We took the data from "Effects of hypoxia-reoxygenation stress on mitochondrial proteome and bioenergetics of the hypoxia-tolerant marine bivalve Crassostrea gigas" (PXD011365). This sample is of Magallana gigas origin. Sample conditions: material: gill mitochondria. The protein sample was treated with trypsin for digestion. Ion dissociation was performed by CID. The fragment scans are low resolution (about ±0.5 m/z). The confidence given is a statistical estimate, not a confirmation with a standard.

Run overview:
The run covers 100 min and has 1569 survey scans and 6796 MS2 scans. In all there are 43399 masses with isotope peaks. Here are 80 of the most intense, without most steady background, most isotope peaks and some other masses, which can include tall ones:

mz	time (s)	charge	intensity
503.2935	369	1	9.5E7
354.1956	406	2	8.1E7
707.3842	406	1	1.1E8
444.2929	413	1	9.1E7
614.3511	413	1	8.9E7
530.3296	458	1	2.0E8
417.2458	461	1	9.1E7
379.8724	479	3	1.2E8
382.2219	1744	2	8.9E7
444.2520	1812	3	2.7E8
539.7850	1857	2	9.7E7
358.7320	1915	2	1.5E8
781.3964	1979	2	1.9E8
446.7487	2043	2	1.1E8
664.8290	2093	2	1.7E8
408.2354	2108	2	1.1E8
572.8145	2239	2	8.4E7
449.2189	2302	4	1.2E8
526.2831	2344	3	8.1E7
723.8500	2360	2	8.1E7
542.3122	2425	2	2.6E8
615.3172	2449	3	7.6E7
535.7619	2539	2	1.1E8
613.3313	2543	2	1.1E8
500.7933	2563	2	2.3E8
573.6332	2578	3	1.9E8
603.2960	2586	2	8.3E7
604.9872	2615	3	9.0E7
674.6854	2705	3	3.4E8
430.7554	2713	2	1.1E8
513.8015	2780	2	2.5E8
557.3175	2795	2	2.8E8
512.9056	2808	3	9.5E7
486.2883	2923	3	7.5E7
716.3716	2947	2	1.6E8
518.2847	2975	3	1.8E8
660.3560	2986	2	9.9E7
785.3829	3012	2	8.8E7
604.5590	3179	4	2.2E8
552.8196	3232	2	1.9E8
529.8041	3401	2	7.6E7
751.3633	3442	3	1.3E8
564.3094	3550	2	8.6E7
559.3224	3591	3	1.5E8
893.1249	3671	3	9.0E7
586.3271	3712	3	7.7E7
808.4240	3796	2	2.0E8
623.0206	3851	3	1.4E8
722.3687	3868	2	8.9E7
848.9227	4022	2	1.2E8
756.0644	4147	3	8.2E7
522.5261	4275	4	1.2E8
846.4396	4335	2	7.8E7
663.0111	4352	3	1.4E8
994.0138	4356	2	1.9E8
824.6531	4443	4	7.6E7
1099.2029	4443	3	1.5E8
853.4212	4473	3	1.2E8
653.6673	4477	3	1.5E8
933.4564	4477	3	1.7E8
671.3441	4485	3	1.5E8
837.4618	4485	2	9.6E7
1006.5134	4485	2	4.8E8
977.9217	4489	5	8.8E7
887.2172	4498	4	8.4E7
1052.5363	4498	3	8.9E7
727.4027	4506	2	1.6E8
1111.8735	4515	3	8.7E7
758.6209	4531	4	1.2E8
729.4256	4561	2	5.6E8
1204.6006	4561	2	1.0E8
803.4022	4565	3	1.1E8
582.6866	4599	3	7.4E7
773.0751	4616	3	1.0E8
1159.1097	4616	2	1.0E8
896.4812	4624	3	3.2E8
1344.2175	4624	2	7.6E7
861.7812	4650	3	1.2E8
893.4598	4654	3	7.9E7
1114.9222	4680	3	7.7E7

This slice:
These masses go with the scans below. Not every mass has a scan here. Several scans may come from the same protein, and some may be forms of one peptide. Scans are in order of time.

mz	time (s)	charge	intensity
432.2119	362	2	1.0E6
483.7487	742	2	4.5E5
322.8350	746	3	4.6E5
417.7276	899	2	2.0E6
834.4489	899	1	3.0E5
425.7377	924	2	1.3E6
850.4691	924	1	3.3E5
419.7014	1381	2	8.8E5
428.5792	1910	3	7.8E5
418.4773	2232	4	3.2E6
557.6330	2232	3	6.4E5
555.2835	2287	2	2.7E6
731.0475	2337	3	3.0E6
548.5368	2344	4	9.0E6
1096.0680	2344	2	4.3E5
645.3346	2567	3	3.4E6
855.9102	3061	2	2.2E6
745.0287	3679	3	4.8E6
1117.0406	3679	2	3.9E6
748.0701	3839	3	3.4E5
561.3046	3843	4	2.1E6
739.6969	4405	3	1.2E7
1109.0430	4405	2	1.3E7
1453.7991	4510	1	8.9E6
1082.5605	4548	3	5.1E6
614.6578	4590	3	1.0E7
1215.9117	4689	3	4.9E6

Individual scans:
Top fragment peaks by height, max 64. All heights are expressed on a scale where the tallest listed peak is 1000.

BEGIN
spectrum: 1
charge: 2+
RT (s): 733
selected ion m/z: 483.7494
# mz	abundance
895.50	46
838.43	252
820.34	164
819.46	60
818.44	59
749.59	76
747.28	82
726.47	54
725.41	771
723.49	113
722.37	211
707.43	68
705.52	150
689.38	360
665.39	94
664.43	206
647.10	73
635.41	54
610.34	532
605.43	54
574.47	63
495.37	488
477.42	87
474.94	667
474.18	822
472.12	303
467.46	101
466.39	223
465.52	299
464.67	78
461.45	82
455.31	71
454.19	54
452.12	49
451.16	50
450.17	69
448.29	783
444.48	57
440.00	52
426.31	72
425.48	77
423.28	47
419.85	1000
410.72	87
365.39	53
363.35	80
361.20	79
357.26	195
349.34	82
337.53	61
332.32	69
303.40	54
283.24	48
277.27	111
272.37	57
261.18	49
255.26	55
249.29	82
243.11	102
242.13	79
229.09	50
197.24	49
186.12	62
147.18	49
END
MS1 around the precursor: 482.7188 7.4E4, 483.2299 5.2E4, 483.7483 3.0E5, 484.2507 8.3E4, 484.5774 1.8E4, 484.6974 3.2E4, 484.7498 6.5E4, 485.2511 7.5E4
Hits:
1. AGLDDYGKK (prob. 0.99)
Peak assignments: 147.18 (y1) | 242.13 (b3) | 332.32 (y3) | 357.26 (b4) | 363.35 (y6^2+) | 410.72 (b8^2+ or y7-H2O^2+) | 419.85 (y7^2+) | 448.29 (y8^2+) | 454.19 (b5-H2O) | 472.12 (b5) | 495.37 (y4) | 610.34 (y5) | 635.41 (b6) | 707.43 (y6-H2O) | 725.41 (y6) | 726.47 (y6 13C) | 820.34 (b8) | 838.43 (y7) | 895.50 (y8)

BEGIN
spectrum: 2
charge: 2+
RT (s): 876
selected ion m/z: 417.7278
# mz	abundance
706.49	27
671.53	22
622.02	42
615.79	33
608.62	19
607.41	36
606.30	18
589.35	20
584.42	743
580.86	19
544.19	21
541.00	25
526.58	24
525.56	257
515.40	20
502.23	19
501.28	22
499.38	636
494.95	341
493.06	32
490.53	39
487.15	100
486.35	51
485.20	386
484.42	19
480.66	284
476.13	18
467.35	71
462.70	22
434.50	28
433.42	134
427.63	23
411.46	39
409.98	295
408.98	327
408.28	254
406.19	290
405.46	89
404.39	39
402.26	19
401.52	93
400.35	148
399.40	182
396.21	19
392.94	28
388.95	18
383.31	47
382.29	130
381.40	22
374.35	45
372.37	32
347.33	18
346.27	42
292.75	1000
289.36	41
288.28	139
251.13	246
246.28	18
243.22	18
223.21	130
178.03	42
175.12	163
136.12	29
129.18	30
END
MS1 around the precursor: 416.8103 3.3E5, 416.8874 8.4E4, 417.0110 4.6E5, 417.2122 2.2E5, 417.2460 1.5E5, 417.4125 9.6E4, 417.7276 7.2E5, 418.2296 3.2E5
Hits:
1. YSPIQAR (prob. 0.99)
Peak assignments: 175.12 (y1) | 223.21 (a2) | 251.13 (b2) | 292.75 (y5^2+) | 374.35 (y3) | 408.98 (precursor-H2O^2+) | 487.15 (y4) | 584.42 (y5) | 589.35 (b5) | 671.53 (y6)

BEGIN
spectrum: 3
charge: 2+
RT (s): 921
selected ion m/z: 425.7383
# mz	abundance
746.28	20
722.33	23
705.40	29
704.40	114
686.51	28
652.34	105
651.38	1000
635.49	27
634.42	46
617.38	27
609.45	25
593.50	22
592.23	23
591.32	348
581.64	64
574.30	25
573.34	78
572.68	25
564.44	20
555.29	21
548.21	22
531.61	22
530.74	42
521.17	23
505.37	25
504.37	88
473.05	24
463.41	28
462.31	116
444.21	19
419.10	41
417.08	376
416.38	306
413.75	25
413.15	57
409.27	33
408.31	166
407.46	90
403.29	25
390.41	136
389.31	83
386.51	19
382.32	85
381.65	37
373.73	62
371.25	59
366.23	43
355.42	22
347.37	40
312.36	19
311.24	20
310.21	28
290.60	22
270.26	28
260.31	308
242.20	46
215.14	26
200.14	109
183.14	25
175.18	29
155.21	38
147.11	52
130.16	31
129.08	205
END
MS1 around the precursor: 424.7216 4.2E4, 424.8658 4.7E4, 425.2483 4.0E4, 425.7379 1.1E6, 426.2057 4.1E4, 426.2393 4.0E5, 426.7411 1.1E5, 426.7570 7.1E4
Hits:
1. AKFDELK (prob. 0.90)
Peak assignments: 129.08 (y1-H2O) | 147.11 (y1) | 183.14 (b2-NH3) | 200.14 (b2) | 242.20 (y2-H2O) | 260.31 (y2) | 347.37 (b3) | 371.25 (y3-H2O) | 389.31 (y3) | 390.41 (y6^2+) | 417.08 (precursor-H2O^2+) | 444.21 (b4-H2O) | 462.31 (b4) | 463.41 (b4 13C) | 504.37 (y4) | 505.37 (y4 13C) | 573.34 (b5-H2O) | 591.32 (b5) | 592.23 (b5 13C) | 651.38 (y5) | 652.34 (y5 13C) | 704.40 (b6) | 705.40 (b6 13C)

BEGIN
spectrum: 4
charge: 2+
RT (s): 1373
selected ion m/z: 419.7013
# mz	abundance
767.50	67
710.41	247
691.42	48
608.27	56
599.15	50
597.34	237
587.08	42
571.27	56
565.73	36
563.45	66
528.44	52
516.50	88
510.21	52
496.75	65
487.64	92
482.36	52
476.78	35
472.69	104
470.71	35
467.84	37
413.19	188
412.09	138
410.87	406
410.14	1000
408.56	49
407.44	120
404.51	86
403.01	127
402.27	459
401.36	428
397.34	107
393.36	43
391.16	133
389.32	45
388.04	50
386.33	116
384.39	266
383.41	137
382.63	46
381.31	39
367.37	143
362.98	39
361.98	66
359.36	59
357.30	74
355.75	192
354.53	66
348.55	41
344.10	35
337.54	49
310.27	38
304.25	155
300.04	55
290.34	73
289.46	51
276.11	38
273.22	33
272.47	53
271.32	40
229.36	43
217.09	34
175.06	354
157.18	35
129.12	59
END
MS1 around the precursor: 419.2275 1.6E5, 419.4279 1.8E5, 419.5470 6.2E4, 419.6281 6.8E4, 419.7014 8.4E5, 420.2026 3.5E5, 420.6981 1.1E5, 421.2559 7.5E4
Against scan 1, this peptide measures about 128.10 Da lighter. The peaks in common include scan 1's b4. Moved by the same mass, divided by the ion's charge: scan 1's y4 to 367.37 (y3 here), y5 to 482.36 (y4 here), y6 to 597.34 (y5 here), y7 to 710.41 (y6 here), y7^2+ to 355.75 (y6^2+ here).
Hits:
1. AGLDDYGK (prob. 0.70)
Peak assignments: 129.12 (b2) | 355.75 (y6^2+) | 357.30 (b4) | 367.37 (y3) | 384.39 (y7^2+) | 410.87 (precursor-H2O^2+) | 482.36 (y4) | 597.34 (y5) | 710.41 (y6) | 767.50 (y7)

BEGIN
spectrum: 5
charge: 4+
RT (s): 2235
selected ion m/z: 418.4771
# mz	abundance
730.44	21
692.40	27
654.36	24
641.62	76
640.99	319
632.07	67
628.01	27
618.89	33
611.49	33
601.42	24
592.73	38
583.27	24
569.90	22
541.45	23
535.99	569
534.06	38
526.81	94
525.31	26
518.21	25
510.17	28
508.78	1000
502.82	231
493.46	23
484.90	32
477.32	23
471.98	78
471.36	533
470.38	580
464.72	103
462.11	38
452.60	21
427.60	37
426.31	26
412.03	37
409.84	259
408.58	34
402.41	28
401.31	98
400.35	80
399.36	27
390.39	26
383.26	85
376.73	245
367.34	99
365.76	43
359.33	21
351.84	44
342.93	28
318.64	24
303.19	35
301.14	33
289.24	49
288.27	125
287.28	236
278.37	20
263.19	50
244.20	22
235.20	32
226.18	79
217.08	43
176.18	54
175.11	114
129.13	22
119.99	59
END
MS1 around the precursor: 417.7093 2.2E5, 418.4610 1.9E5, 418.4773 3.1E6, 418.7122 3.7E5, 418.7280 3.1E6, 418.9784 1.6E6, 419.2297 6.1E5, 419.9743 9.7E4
Hits:
1. FDKPIEVRPGDEIR (prob. 0.99)
Peak assignments: 175.11 (y1) | 235.20 (a2) | 263.19 (b2) | 400.35 (y3-NH3) | 470.38 (y12^3+ or b4-H2O) | 502.82 (y13-H2O^3+) | 508.78 (y13^3+) | 526.81 (y9-H2O^2+) | 535.99 (y9^2+) | 601.42 (b5) | 640.99 (y11^2+) | 730.44 (b6)

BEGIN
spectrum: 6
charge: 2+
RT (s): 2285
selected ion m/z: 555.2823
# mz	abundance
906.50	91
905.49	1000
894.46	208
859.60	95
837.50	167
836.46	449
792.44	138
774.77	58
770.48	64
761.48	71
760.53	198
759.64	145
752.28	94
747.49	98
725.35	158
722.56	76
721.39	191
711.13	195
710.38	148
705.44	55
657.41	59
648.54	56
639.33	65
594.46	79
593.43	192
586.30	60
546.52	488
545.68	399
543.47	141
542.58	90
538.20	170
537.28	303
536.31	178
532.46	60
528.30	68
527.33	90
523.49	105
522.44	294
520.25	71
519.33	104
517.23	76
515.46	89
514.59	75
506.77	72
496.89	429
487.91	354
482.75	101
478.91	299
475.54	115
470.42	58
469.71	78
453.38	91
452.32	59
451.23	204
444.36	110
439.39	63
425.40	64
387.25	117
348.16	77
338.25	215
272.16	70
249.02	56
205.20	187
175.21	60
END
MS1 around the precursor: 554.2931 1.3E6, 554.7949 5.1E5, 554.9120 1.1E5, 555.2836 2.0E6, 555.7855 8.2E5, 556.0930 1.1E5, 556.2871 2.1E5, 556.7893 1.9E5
Hits:
1. TNFREGSISV (prob. 0.99)
Peak assignments: 205.20 (y2) | 387.25 (y4-H2O) | 444.36 (y5-H2O or b8-H2O^2+) | 453.38 (b8^2+) | 496.89 (b9^2+) | 519.33 (b4) | 546.52 (precursor-H2O^2+) | 648.54 (b5) | 705.44 (b6) | 747.49 (y7) | 792.44 (b7) | 894.46 (y8) | 905.49 (b8) | 906.50 (b8 13C)

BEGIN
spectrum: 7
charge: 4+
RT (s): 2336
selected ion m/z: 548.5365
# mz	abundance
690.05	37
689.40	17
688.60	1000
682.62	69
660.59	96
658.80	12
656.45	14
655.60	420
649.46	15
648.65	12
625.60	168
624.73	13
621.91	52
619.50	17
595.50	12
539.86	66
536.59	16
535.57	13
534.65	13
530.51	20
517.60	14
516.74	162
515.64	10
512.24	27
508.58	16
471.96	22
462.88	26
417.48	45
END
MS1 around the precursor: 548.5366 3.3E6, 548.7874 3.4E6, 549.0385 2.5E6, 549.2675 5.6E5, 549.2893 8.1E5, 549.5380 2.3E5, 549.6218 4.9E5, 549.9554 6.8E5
Hits:
1. GAVTKVEQEPSEIDLYREK (prob. 0.90)
Peak assignments: 462.88 (b9-H2O^2+) | 471.96 (b9^2+) | 625.60 (y10^2+) | 655.60 (y16^3+) | 688.60 (y17^3+) | 690.05 (y11^2+)

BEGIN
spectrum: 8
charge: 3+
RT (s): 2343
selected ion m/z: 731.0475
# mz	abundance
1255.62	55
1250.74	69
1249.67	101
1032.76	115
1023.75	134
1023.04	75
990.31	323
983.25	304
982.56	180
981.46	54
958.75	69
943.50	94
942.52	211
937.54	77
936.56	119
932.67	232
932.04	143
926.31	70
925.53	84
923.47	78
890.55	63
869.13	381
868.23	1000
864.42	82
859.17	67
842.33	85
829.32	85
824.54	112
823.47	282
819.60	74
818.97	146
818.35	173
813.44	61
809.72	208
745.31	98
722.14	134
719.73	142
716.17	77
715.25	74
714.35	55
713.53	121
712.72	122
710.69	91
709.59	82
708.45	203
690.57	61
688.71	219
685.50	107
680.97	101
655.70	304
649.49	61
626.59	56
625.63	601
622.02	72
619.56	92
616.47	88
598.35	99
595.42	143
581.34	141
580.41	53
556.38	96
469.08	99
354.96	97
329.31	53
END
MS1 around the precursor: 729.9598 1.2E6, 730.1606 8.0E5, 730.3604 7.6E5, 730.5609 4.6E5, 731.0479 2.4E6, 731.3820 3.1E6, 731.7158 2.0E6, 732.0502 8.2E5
Same neutral mass as scan 7, in a different charge state and at about the same time. Shared peaks include that scan's y10^2+, y16^3+ and y17^3+.
Hits:
1. GAVTKVEQEPSEIDLYREK (prob. 0.99)
Peak assignments: 329.31 (b4) | 354.96 (y5^2+) | 469.08 (y7^2+) | 556.38 (b6) | 595.42 (y4) | 616.47 (y10-H2O^2+) | 619.56 (b12-H2O^2+) | 622.02 (y15^3+) | 625.63 (y10^2+) | 655.70 (y16^3+) | 680.97 (y11-H2O^2+) | 685.50 (b7) | 688.71 (y17^3+) | 708.45 (y5) | 709.59 (y5 13C) | 813.44 (b8) | 818.35 (y13^2+) | 823.47 (y6) | 824.54 (y6 13C) | 868.23 (y14^2+) | 925.53 (b9-NH3) | 932.04 (y15^2+) | 936.56 (y7) | 937.54 (y7 13C) | 942.52 (b9) | 943.50 (b9 13C) | 958.75 (b17^2+) | 982.56 (y16^2+) | 1249.67 (y10) | 1250.74 (y10 13C) | 1255.62 (b12)

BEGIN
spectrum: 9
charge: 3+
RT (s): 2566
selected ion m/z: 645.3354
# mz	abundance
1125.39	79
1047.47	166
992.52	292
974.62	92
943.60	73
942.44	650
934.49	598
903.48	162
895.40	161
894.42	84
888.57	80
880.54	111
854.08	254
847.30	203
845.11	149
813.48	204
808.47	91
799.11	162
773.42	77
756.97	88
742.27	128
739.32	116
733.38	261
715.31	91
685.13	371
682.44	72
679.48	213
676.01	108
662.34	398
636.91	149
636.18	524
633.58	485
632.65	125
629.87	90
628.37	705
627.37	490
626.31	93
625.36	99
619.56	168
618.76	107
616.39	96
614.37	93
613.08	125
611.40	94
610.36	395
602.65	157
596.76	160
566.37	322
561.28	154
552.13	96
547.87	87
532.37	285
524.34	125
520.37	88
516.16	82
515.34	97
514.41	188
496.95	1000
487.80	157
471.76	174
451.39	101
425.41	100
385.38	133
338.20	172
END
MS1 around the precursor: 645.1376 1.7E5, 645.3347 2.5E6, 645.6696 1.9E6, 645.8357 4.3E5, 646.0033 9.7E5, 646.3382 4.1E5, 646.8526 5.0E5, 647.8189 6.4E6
Against scan 7, the neutral mass is about 257.13 Da lighter. Shared peaks include that scan's b9^2+. Shifted by that mass, divided by the ion's charge: scan 7's y10^2+ to 496.95 (y8^2+ here), y11^2+ to 561.28 (y9^2+ here).
Hits:
1. GAVTKVEQEPSEIDLYR (prob. 0.99)
Peak assignments: 338.20 (y2) | 451.39 (y3) | 471.76 (b9^2+) | 496.95 (y8^2+) | 520.37 (b10^2+) | 561.28 (y9^2+) | 566.37 (y4) | 625.36 (y10^2+) | 628.37 (b12^2+) | 679.48 (y5) | 685.13 (b13^2+) | 739.32 (y12^2+) | 742.27 (b14^2+) | 799.11 (b15^2+) | 808.47 (y6) | 813.48 (b8) | 854.08 (y14^2+) | 880.54 (b16^2+) | 895.40 (y7) | 903.48 (y15^2+) | 942.44 (b9) | 943.60 (b9 13C) | 992.52 (y8)

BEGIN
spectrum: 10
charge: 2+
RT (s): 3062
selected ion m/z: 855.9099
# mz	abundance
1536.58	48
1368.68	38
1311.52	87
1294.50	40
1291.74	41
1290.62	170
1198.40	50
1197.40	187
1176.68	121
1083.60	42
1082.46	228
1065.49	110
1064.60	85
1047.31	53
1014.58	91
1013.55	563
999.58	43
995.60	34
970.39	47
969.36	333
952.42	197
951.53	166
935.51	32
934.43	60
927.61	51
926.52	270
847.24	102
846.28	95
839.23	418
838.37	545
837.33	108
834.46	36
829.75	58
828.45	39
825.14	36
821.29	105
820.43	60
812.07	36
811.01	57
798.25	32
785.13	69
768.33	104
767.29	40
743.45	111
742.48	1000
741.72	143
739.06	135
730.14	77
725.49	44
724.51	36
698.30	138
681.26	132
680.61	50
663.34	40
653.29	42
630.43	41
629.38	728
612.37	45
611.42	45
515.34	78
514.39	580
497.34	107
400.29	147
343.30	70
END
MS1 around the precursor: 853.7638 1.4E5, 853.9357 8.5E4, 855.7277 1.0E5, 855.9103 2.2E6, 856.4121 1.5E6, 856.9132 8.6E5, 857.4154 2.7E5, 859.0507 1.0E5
Hits:
1. AYGENYSAILDNGPAR (prob. 0.99)
Peak assignments: 343.30 (y3) | 400.29 (y4) | 497.34 (y5-NH3) | 514.39 (y5) | 515.34 (y5 13C) | 611.42 (y6-H2O) | 629.38 (y6) | 630.43 (y6 13C) | 681.26 (b6-NH3) | 698.30 (b6) | 724.51 (y7-H2O) | 725.49 (y7-NH3) | 739.06 (y14^2+) | 742.48 (y7) | 743.45 (y7 13C) | 767.29 (b7-H2O) | 768.33 (b7-NH3) | 785.13 (b7) | 820.43 (y15^2+) | 828.45 (a8) | 837.33 (y8-H2O) | 838.37 (b8-H2O) | 847.24 (precursor-H2O^2+) | 926.52 (y9) | 927.61 (y9 13C) | 951.53 (b9-H2O) | 952.42 (b9-NH3) | 969.36 (b9) | 970.39 (b9 13C) | 995.60 (y10-H2O) | 1013.55 (y10) | 1014.58 (y10 13C) | 1064.60 (b10-H2O) | 1065.49 (b10-NH3) | 1082.46 (b10) | 1083.60 (b10 13C) | 1176.68 (y11) | 1197.40 (b11) | 1198.40 (b11 13C) | 1290.62 (y12) | 1291.74 (y12 13C) | 1294.50 (b12-NH3) | 1311.52 (b12) | 1368.68 (b13) | 1536.58 (b15)

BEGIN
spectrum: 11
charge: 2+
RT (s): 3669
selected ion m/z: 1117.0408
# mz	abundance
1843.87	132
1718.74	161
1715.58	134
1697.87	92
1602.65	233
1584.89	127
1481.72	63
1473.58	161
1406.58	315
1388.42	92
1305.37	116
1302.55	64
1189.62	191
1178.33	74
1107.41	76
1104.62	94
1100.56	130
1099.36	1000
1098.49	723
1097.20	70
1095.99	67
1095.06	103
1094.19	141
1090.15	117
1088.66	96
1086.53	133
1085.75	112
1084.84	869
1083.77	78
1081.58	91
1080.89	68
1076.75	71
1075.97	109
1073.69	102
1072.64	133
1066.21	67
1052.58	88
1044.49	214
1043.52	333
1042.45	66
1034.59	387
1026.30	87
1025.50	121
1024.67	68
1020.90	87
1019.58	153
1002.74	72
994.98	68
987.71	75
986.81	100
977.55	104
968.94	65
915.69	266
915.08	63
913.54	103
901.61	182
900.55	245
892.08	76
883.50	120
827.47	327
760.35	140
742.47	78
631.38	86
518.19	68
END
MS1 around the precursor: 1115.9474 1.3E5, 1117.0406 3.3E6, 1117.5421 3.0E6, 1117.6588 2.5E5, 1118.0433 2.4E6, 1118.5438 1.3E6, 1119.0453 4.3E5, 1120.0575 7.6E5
Hits:
1. ASPSTASSAGNIM(+15.99)NTPVLQELE (prob. 0.90)
Peak assignments: 518.19 (y4) | 631.38 (y5) | 742.47 (b9-H2O) | 760.35 (b9) | 827.47 (y7) | 1024.67 (y9-H2O) | 1025.50 (y9-NH3) | 1042.45 (y9) | 1189.62 (y10) | 1302.55 (y11) | 1305.37 (b14) | 1406.58 (b15) | 1473.58 (y13) | 1602.65 (b17) | 1697.87 (b18-H2O) | 1715.58 (b18) | 1718.74 (y16) | 1843.87 (b19)

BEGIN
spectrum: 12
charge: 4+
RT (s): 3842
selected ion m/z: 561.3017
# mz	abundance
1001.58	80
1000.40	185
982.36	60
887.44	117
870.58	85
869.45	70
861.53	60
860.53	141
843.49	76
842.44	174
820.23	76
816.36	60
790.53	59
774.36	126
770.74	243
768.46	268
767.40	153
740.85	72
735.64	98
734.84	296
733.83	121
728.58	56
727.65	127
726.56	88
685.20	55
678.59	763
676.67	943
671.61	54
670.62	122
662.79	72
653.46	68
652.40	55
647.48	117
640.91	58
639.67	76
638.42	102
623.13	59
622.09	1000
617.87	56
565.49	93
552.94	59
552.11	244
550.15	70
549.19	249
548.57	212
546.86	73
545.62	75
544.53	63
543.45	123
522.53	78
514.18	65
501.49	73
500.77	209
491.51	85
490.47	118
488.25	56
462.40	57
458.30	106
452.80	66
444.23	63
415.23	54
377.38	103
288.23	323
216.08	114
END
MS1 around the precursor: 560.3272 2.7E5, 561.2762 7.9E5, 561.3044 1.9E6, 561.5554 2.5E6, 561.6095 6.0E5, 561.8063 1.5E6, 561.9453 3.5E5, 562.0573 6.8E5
Hits:
1. SQSDSVVAILIPNGAHHLDLR (prob. 0.90)
Peak assignments: 216.08 (b2) | 288.23 (y2) | 377.38 (y10^3+) | 488.25 (b5-NH3) | 490.47 (y13^3+) | 500.77 (b10^2+) | 565.49 (y10^2+) | 622.09 (y11^2+) | 647.48 (y18^3+) | 653.46 (y5) | 676.67 (y19^3+) | 678.59 (y12^2+) | 734.84 (y13^2+) | 770.74 (y14^2+) | 774.36 (b8) | 790.53 (y6) | 860.53 (y16-H2O^2+) | 887.44 (b9) | 1000.40 (b10) | 1001.58 (b10 13C)

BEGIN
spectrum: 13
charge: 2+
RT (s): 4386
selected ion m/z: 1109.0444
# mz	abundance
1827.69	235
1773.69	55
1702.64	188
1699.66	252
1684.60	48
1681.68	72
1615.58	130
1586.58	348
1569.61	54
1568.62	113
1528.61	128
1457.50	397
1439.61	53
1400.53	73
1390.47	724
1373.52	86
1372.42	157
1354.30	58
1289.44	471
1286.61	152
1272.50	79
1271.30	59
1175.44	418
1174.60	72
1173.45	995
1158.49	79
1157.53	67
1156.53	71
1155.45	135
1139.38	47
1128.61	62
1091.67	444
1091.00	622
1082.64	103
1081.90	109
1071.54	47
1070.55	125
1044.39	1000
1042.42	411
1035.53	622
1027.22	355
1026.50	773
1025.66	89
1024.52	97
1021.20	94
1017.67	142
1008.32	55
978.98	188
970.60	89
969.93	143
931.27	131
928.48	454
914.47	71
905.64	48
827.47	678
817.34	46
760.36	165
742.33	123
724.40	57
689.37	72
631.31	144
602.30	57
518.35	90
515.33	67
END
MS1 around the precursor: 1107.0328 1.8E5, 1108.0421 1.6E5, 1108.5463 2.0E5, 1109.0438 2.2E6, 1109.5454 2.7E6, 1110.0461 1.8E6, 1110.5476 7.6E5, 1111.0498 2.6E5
Relative to scan 11, this peptide measures about 15.99 Da lighter. Shared peaks include scan 11's b9, y4, y5, y7 and y9. Shifted by that mass: that scan's b14 to 1289.44, b15 to 1390.47, b17 to 1586.58, b18 to 1699.66, b19 to 1827.69.
Hits:
1. ASPSTASSAGNIMNTPVLQELE (prob. 0.99)
Peak assignments: 515.33 (b6) | 518.35 (y4) | 602.30 (b7) | 631.31 (y5) | 689.37 (b8) | 742.33 (b9-H2O) | 760.36 (b9) | 817.34 (b10) | 827.47 (y7) | 928.48 (y8) | 931.27 (b11) | 1024.52 (y9-H2O) | 1026.50 (b12-H2O) | 1042.42 (y9) | 1044.39 (b12) | 1155.45 (y10-H2O) | 1158.49 (b13-NH3) | 1173.45 (y10) | 1174.60 (y10 13C) | 1175.44 (b13) | 1271.30 (b14-H2O) | 1272.50 (b14-NH3) | 1286.61 (y11) | 1289.44 (b14) | 1372.42 (b15-H2O) | 1390.47 (b15) | 1400.53 (y12) | 1439.61 (y13-H2O) | 1457.50 (y13) | 1528.61 (y14) | 1568.62 (b17-H2O) | 1586.58 (b17) | 1615.58 (y15) | 1681.68 (b18-H2O) | 1684.60 (y16-H2O) | 1699.66 (b18) | 1702.64 (y16) | 1773.69 (y17) | 1827.69 (b19)

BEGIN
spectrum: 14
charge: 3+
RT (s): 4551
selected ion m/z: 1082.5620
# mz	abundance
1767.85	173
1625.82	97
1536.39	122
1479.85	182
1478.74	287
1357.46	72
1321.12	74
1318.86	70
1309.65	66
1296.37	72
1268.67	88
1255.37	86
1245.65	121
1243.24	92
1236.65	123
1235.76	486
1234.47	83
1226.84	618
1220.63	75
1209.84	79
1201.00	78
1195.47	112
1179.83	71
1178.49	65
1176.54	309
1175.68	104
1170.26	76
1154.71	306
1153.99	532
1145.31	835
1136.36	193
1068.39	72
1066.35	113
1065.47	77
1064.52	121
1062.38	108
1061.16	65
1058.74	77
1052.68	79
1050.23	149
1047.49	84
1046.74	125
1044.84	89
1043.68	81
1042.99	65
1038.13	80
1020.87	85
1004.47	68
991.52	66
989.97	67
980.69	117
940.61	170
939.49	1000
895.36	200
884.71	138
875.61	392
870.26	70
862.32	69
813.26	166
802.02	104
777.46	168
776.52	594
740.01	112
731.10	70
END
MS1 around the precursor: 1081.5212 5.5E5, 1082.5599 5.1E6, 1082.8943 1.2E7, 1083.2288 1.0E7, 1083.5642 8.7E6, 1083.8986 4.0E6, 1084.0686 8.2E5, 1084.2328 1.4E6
Hits:
1. ALHEAQSGTPGPVFVEFPIDTLYPYELVR (prob. 0.90)
Peak assignments: 740.01 (y12^2+) | 776.52 (y6) | 777.46 (y6 13C) | 802.02 (b16-H2O^2+) | 875.61 (b17-H2O^2+) | 884.71 (b17^2+) | 895.36 (b9) | 939.49 (y7) | 940.61 (y7 13C) | 980.69 (b19-H2O^2+) | 989.97 (b19^2+) | 1038.13 (b20-H2O^2+) | 1047.49 (b20^2+) | 1052.68 (y8) | 1145.31 (b22-H2O^2+) | 1153.99 (b22^2+) | 1176.54 (y20^2+) | 1226.84 (y21^2+) | 1235.76 (b23^2+) | 1245.65 (b13) | 1255.37 (y22^2+) | 1268.67 (y10) | 1478.74 (y12) | 1479.85 (y12 13C) | 1536.39 (b28^2+) | 1625.82 (y13) | 1767.85 (b17)

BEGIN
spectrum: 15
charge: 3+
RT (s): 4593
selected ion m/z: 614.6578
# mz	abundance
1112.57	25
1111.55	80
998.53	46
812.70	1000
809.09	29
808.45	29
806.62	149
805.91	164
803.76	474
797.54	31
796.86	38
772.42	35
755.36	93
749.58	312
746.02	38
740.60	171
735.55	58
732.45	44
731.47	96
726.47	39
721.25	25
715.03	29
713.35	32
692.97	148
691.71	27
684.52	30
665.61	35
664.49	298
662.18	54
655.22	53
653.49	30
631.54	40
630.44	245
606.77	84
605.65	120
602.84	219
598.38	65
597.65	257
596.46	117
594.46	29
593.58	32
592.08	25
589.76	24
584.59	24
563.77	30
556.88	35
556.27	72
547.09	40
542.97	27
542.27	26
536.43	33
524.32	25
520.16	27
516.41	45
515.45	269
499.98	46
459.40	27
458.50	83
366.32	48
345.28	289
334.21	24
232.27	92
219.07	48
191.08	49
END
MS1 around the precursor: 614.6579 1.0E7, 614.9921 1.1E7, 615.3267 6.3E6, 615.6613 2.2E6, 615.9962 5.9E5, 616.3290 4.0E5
Hits:
1. AFDWLHIDLTDGILGR (prob. 0.99)
Peak assignments: 219.07 (b2) | 232.27 (y2) | 334.21 (b3) | 345.28 (y3) | 458.50 (y4) | 459.40 (y4 13C) | 499.98 (b8^2+) | 515.45 (y5) | 516.41 (y5 13C) | 520.16 (b4) | 596.46 (y11-H2O^2+) | 605.65 (y11^2+) | 630.44 (y6) | 631.54 (y6 13C) | 662.18 (y12^2+) | 664.49 (b11^2+) | 692.97 (b12^2+) | 731.47 (y7) | 732.45 (y7 13C) | 740.60 (b13-H2O^2+) | 749.58 (b13^2+) | 755.36 (y13^2+) | 803.76 (y14-H2O^2+) | 805.91 (b14^2+) | 812.70 (y14^2+) | 998.53 (b8) | 1111.55 (b9) | 1112.57 (b9 13C)

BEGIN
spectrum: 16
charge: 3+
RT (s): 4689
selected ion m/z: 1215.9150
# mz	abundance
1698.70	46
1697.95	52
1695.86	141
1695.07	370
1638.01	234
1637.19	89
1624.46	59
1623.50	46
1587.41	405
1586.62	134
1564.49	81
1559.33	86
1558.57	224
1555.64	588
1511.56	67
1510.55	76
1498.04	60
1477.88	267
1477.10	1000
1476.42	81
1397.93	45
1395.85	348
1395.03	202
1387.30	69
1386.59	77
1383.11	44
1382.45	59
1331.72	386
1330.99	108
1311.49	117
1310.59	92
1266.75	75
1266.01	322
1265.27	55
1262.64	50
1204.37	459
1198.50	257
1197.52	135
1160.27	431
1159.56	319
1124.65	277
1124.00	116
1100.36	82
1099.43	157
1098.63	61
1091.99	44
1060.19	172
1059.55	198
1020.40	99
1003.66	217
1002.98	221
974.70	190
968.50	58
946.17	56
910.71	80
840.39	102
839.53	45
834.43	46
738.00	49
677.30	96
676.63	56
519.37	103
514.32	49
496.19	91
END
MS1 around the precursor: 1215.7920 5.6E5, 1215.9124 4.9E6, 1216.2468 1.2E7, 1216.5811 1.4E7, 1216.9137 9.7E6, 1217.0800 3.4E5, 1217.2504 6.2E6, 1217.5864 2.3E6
Hits:
1. QEDTGYYQMVIAELGGATEDVINKWAEDWVSK (prob. 0.99)
Peak assignments: 514.32 (b5-NH3) | 519.37 (y4) | 677.30 (b6-NH3) | 738.00 (y12^2+) | 834.43 (y7) | 840.39 (b7-NH3) | 910.71 (y15^2+) | 946.17 (y16^2+) | 968.50 (b8-NH3) | 974.70 (y17^2+) | 1002.98 (y18^2+) | 1020.40 (y8) | 1059.55 (y19^2+) | 1091.99 (y29^3+) | 1099.43 (b9-NH3) | 1100.36 (b9-NH3 13C) | 1124.00 (y20^2+) | 1159.56 (y21^2+) | 1197.52 (b10-H2O) | 1198.50 (b10-NH3) | 1262.64 (y10) | 1266.01 (y23^2+) | 1310.59 (b11-H2O) | 1311.49 (b11-NH3) | 1330.99 (y24^2+) | 1382.45 (b12-NH3) | 1395.03 (y25^2+) | 1477.10 (y26^2+) | 1510.55 (b13-H2O) | 1555.64 (b28-H2O^2+ or b28-NH3^2+) | 1558.57 (y27^2+) | 1564.49 (b28^2+) | 1586.62 (y28^2+) | 1637.19 (y29^2+) | 1695.07 (y30^2+) | 1697.95 (b30-H2O^2+) | 1698.70 (b15)

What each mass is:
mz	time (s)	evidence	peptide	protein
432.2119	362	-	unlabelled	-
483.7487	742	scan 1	AGLDDYGKK	Acyl-CoA dehydrogenase family member 10 (K1PQB4)
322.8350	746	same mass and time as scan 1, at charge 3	AGLDDYGKK	Acyl-CoA dehydrogenase family member 10 (K1PQB4)
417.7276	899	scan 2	YSPIQAR	2-hydroxyacyl-CoA lyase 2 (K1QG61)
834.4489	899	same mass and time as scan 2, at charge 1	YSPIQAR	2-hydroxyacyl-CoA lyase 2 (K1QG61)
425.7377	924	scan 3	AKFDELK	-
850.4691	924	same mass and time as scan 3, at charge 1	AKFDELK	-
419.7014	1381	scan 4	AGLDDYGK (uncertain)	Acyl-CoA dehydrogenase family member 10 (K1PQB4), if the peptide is right
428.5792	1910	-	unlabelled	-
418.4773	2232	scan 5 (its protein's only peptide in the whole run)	FDKPIEVRPGDEIR	DBH-like monooxygenase protein 1 (A0A8W8LKT8) (rests on one peptide)
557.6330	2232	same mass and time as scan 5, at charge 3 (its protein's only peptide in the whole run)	FDKPIEVRPGDEIR	DBH-like monooxygenase protein 1 (A0A8W8LKT8) (rests on one peptide)
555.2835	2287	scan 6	TNFREGSISV	2-hydroxyacyl-CoA lyase 2 (K1QG61)
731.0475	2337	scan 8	GAVTKVEQEPSEIDLYREK	Transmembrane protein 143 (A0A8W8JR26)
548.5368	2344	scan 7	GAVTKVEQEPSEIDLYREK	Transmembrane protein 143 (A0A8W8JR26)
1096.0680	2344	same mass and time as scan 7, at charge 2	GAVTKVEQEPSEIDLYREK	Transmembrane protein 143 (A0A8W8JR26)
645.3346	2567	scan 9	GAVTKVEQEPSEIDLYR	Transmembrane protein 143 (A0A8W8JR26)
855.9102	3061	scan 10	AYGENYSAILDNGPAR	Putative aminopeptidase W07G4.4 (K1PVV6)
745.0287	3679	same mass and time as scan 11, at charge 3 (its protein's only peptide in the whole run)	ASPSTASSAGNIM(+15.99)NTPVLQELE	Cytochrome b-c1 complex subunit 2, mitochondrial (K1QLS3) (rests on one peptide)
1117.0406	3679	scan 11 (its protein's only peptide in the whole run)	ASPSTASSAGNIM(+15.99)NTPVLQELE	Cytochrome b-c1 complex subunit 2, mitochondrial (K1QLS3) (rests on one peptide)
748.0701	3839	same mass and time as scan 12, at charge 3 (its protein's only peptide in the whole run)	SQSDSVVAILIPNGAHHLDLR	Lysosomal Pro-X carboxypeptidase (K1P2Z2) (rests on one peptide)
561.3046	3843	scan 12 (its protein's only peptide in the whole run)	SQSDSVVAILIPNGAHHLDLR	Lysosomal Pro-X carboxypeptidase (K1P2Z2) (rests on one peptide)
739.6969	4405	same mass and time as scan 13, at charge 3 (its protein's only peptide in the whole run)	ASPSTASSAGNIMNTPVLQELE	Cytochrome b-c1 complex subunit 2, mitochondrial (K1QLS3) (rests on one peptide)
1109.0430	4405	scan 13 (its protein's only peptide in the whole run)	ASPSTASSAGNIMNTPVLQELE	Cytochrome b-c1 complex subunit 2, mitochondrial (K1QLS3) (rests on one peptide)
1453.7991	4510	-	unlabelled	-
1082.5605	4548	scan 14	ALHEAQSGTPGPVFVEFPIDTLYPYELVR	2-hydroxyacyl-CoA lyase 2 (K1QG61)
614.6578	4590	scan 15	AFDWLHIDLTDGILGR	Superoxide dismutase copper/zinc binding domain-containing protein (A0A8W8MFS9)
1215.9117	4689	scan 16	QEDTGYYQMVIAELGGATEDVINKWAEDWVSK	Transmembrane protein 143 (A0A8W8JR26)

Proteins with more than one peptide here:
- Scans 2, 6 and 14: 3 peptides of 2-hydroxyacyl-CoA lyase 2 (CGI_10016018, K1QG61, Magallana gigas). These scans cover residues 192-220, 329-335 and 629-638 of its 638 residues.
- Scans 7, 8, 9 and 16: 3 peptides of Transmembrane protein 143 (A0A8W8JR26, Magallana gigas). These scans cover residues 68-86 and 403-434 of its 525 residues.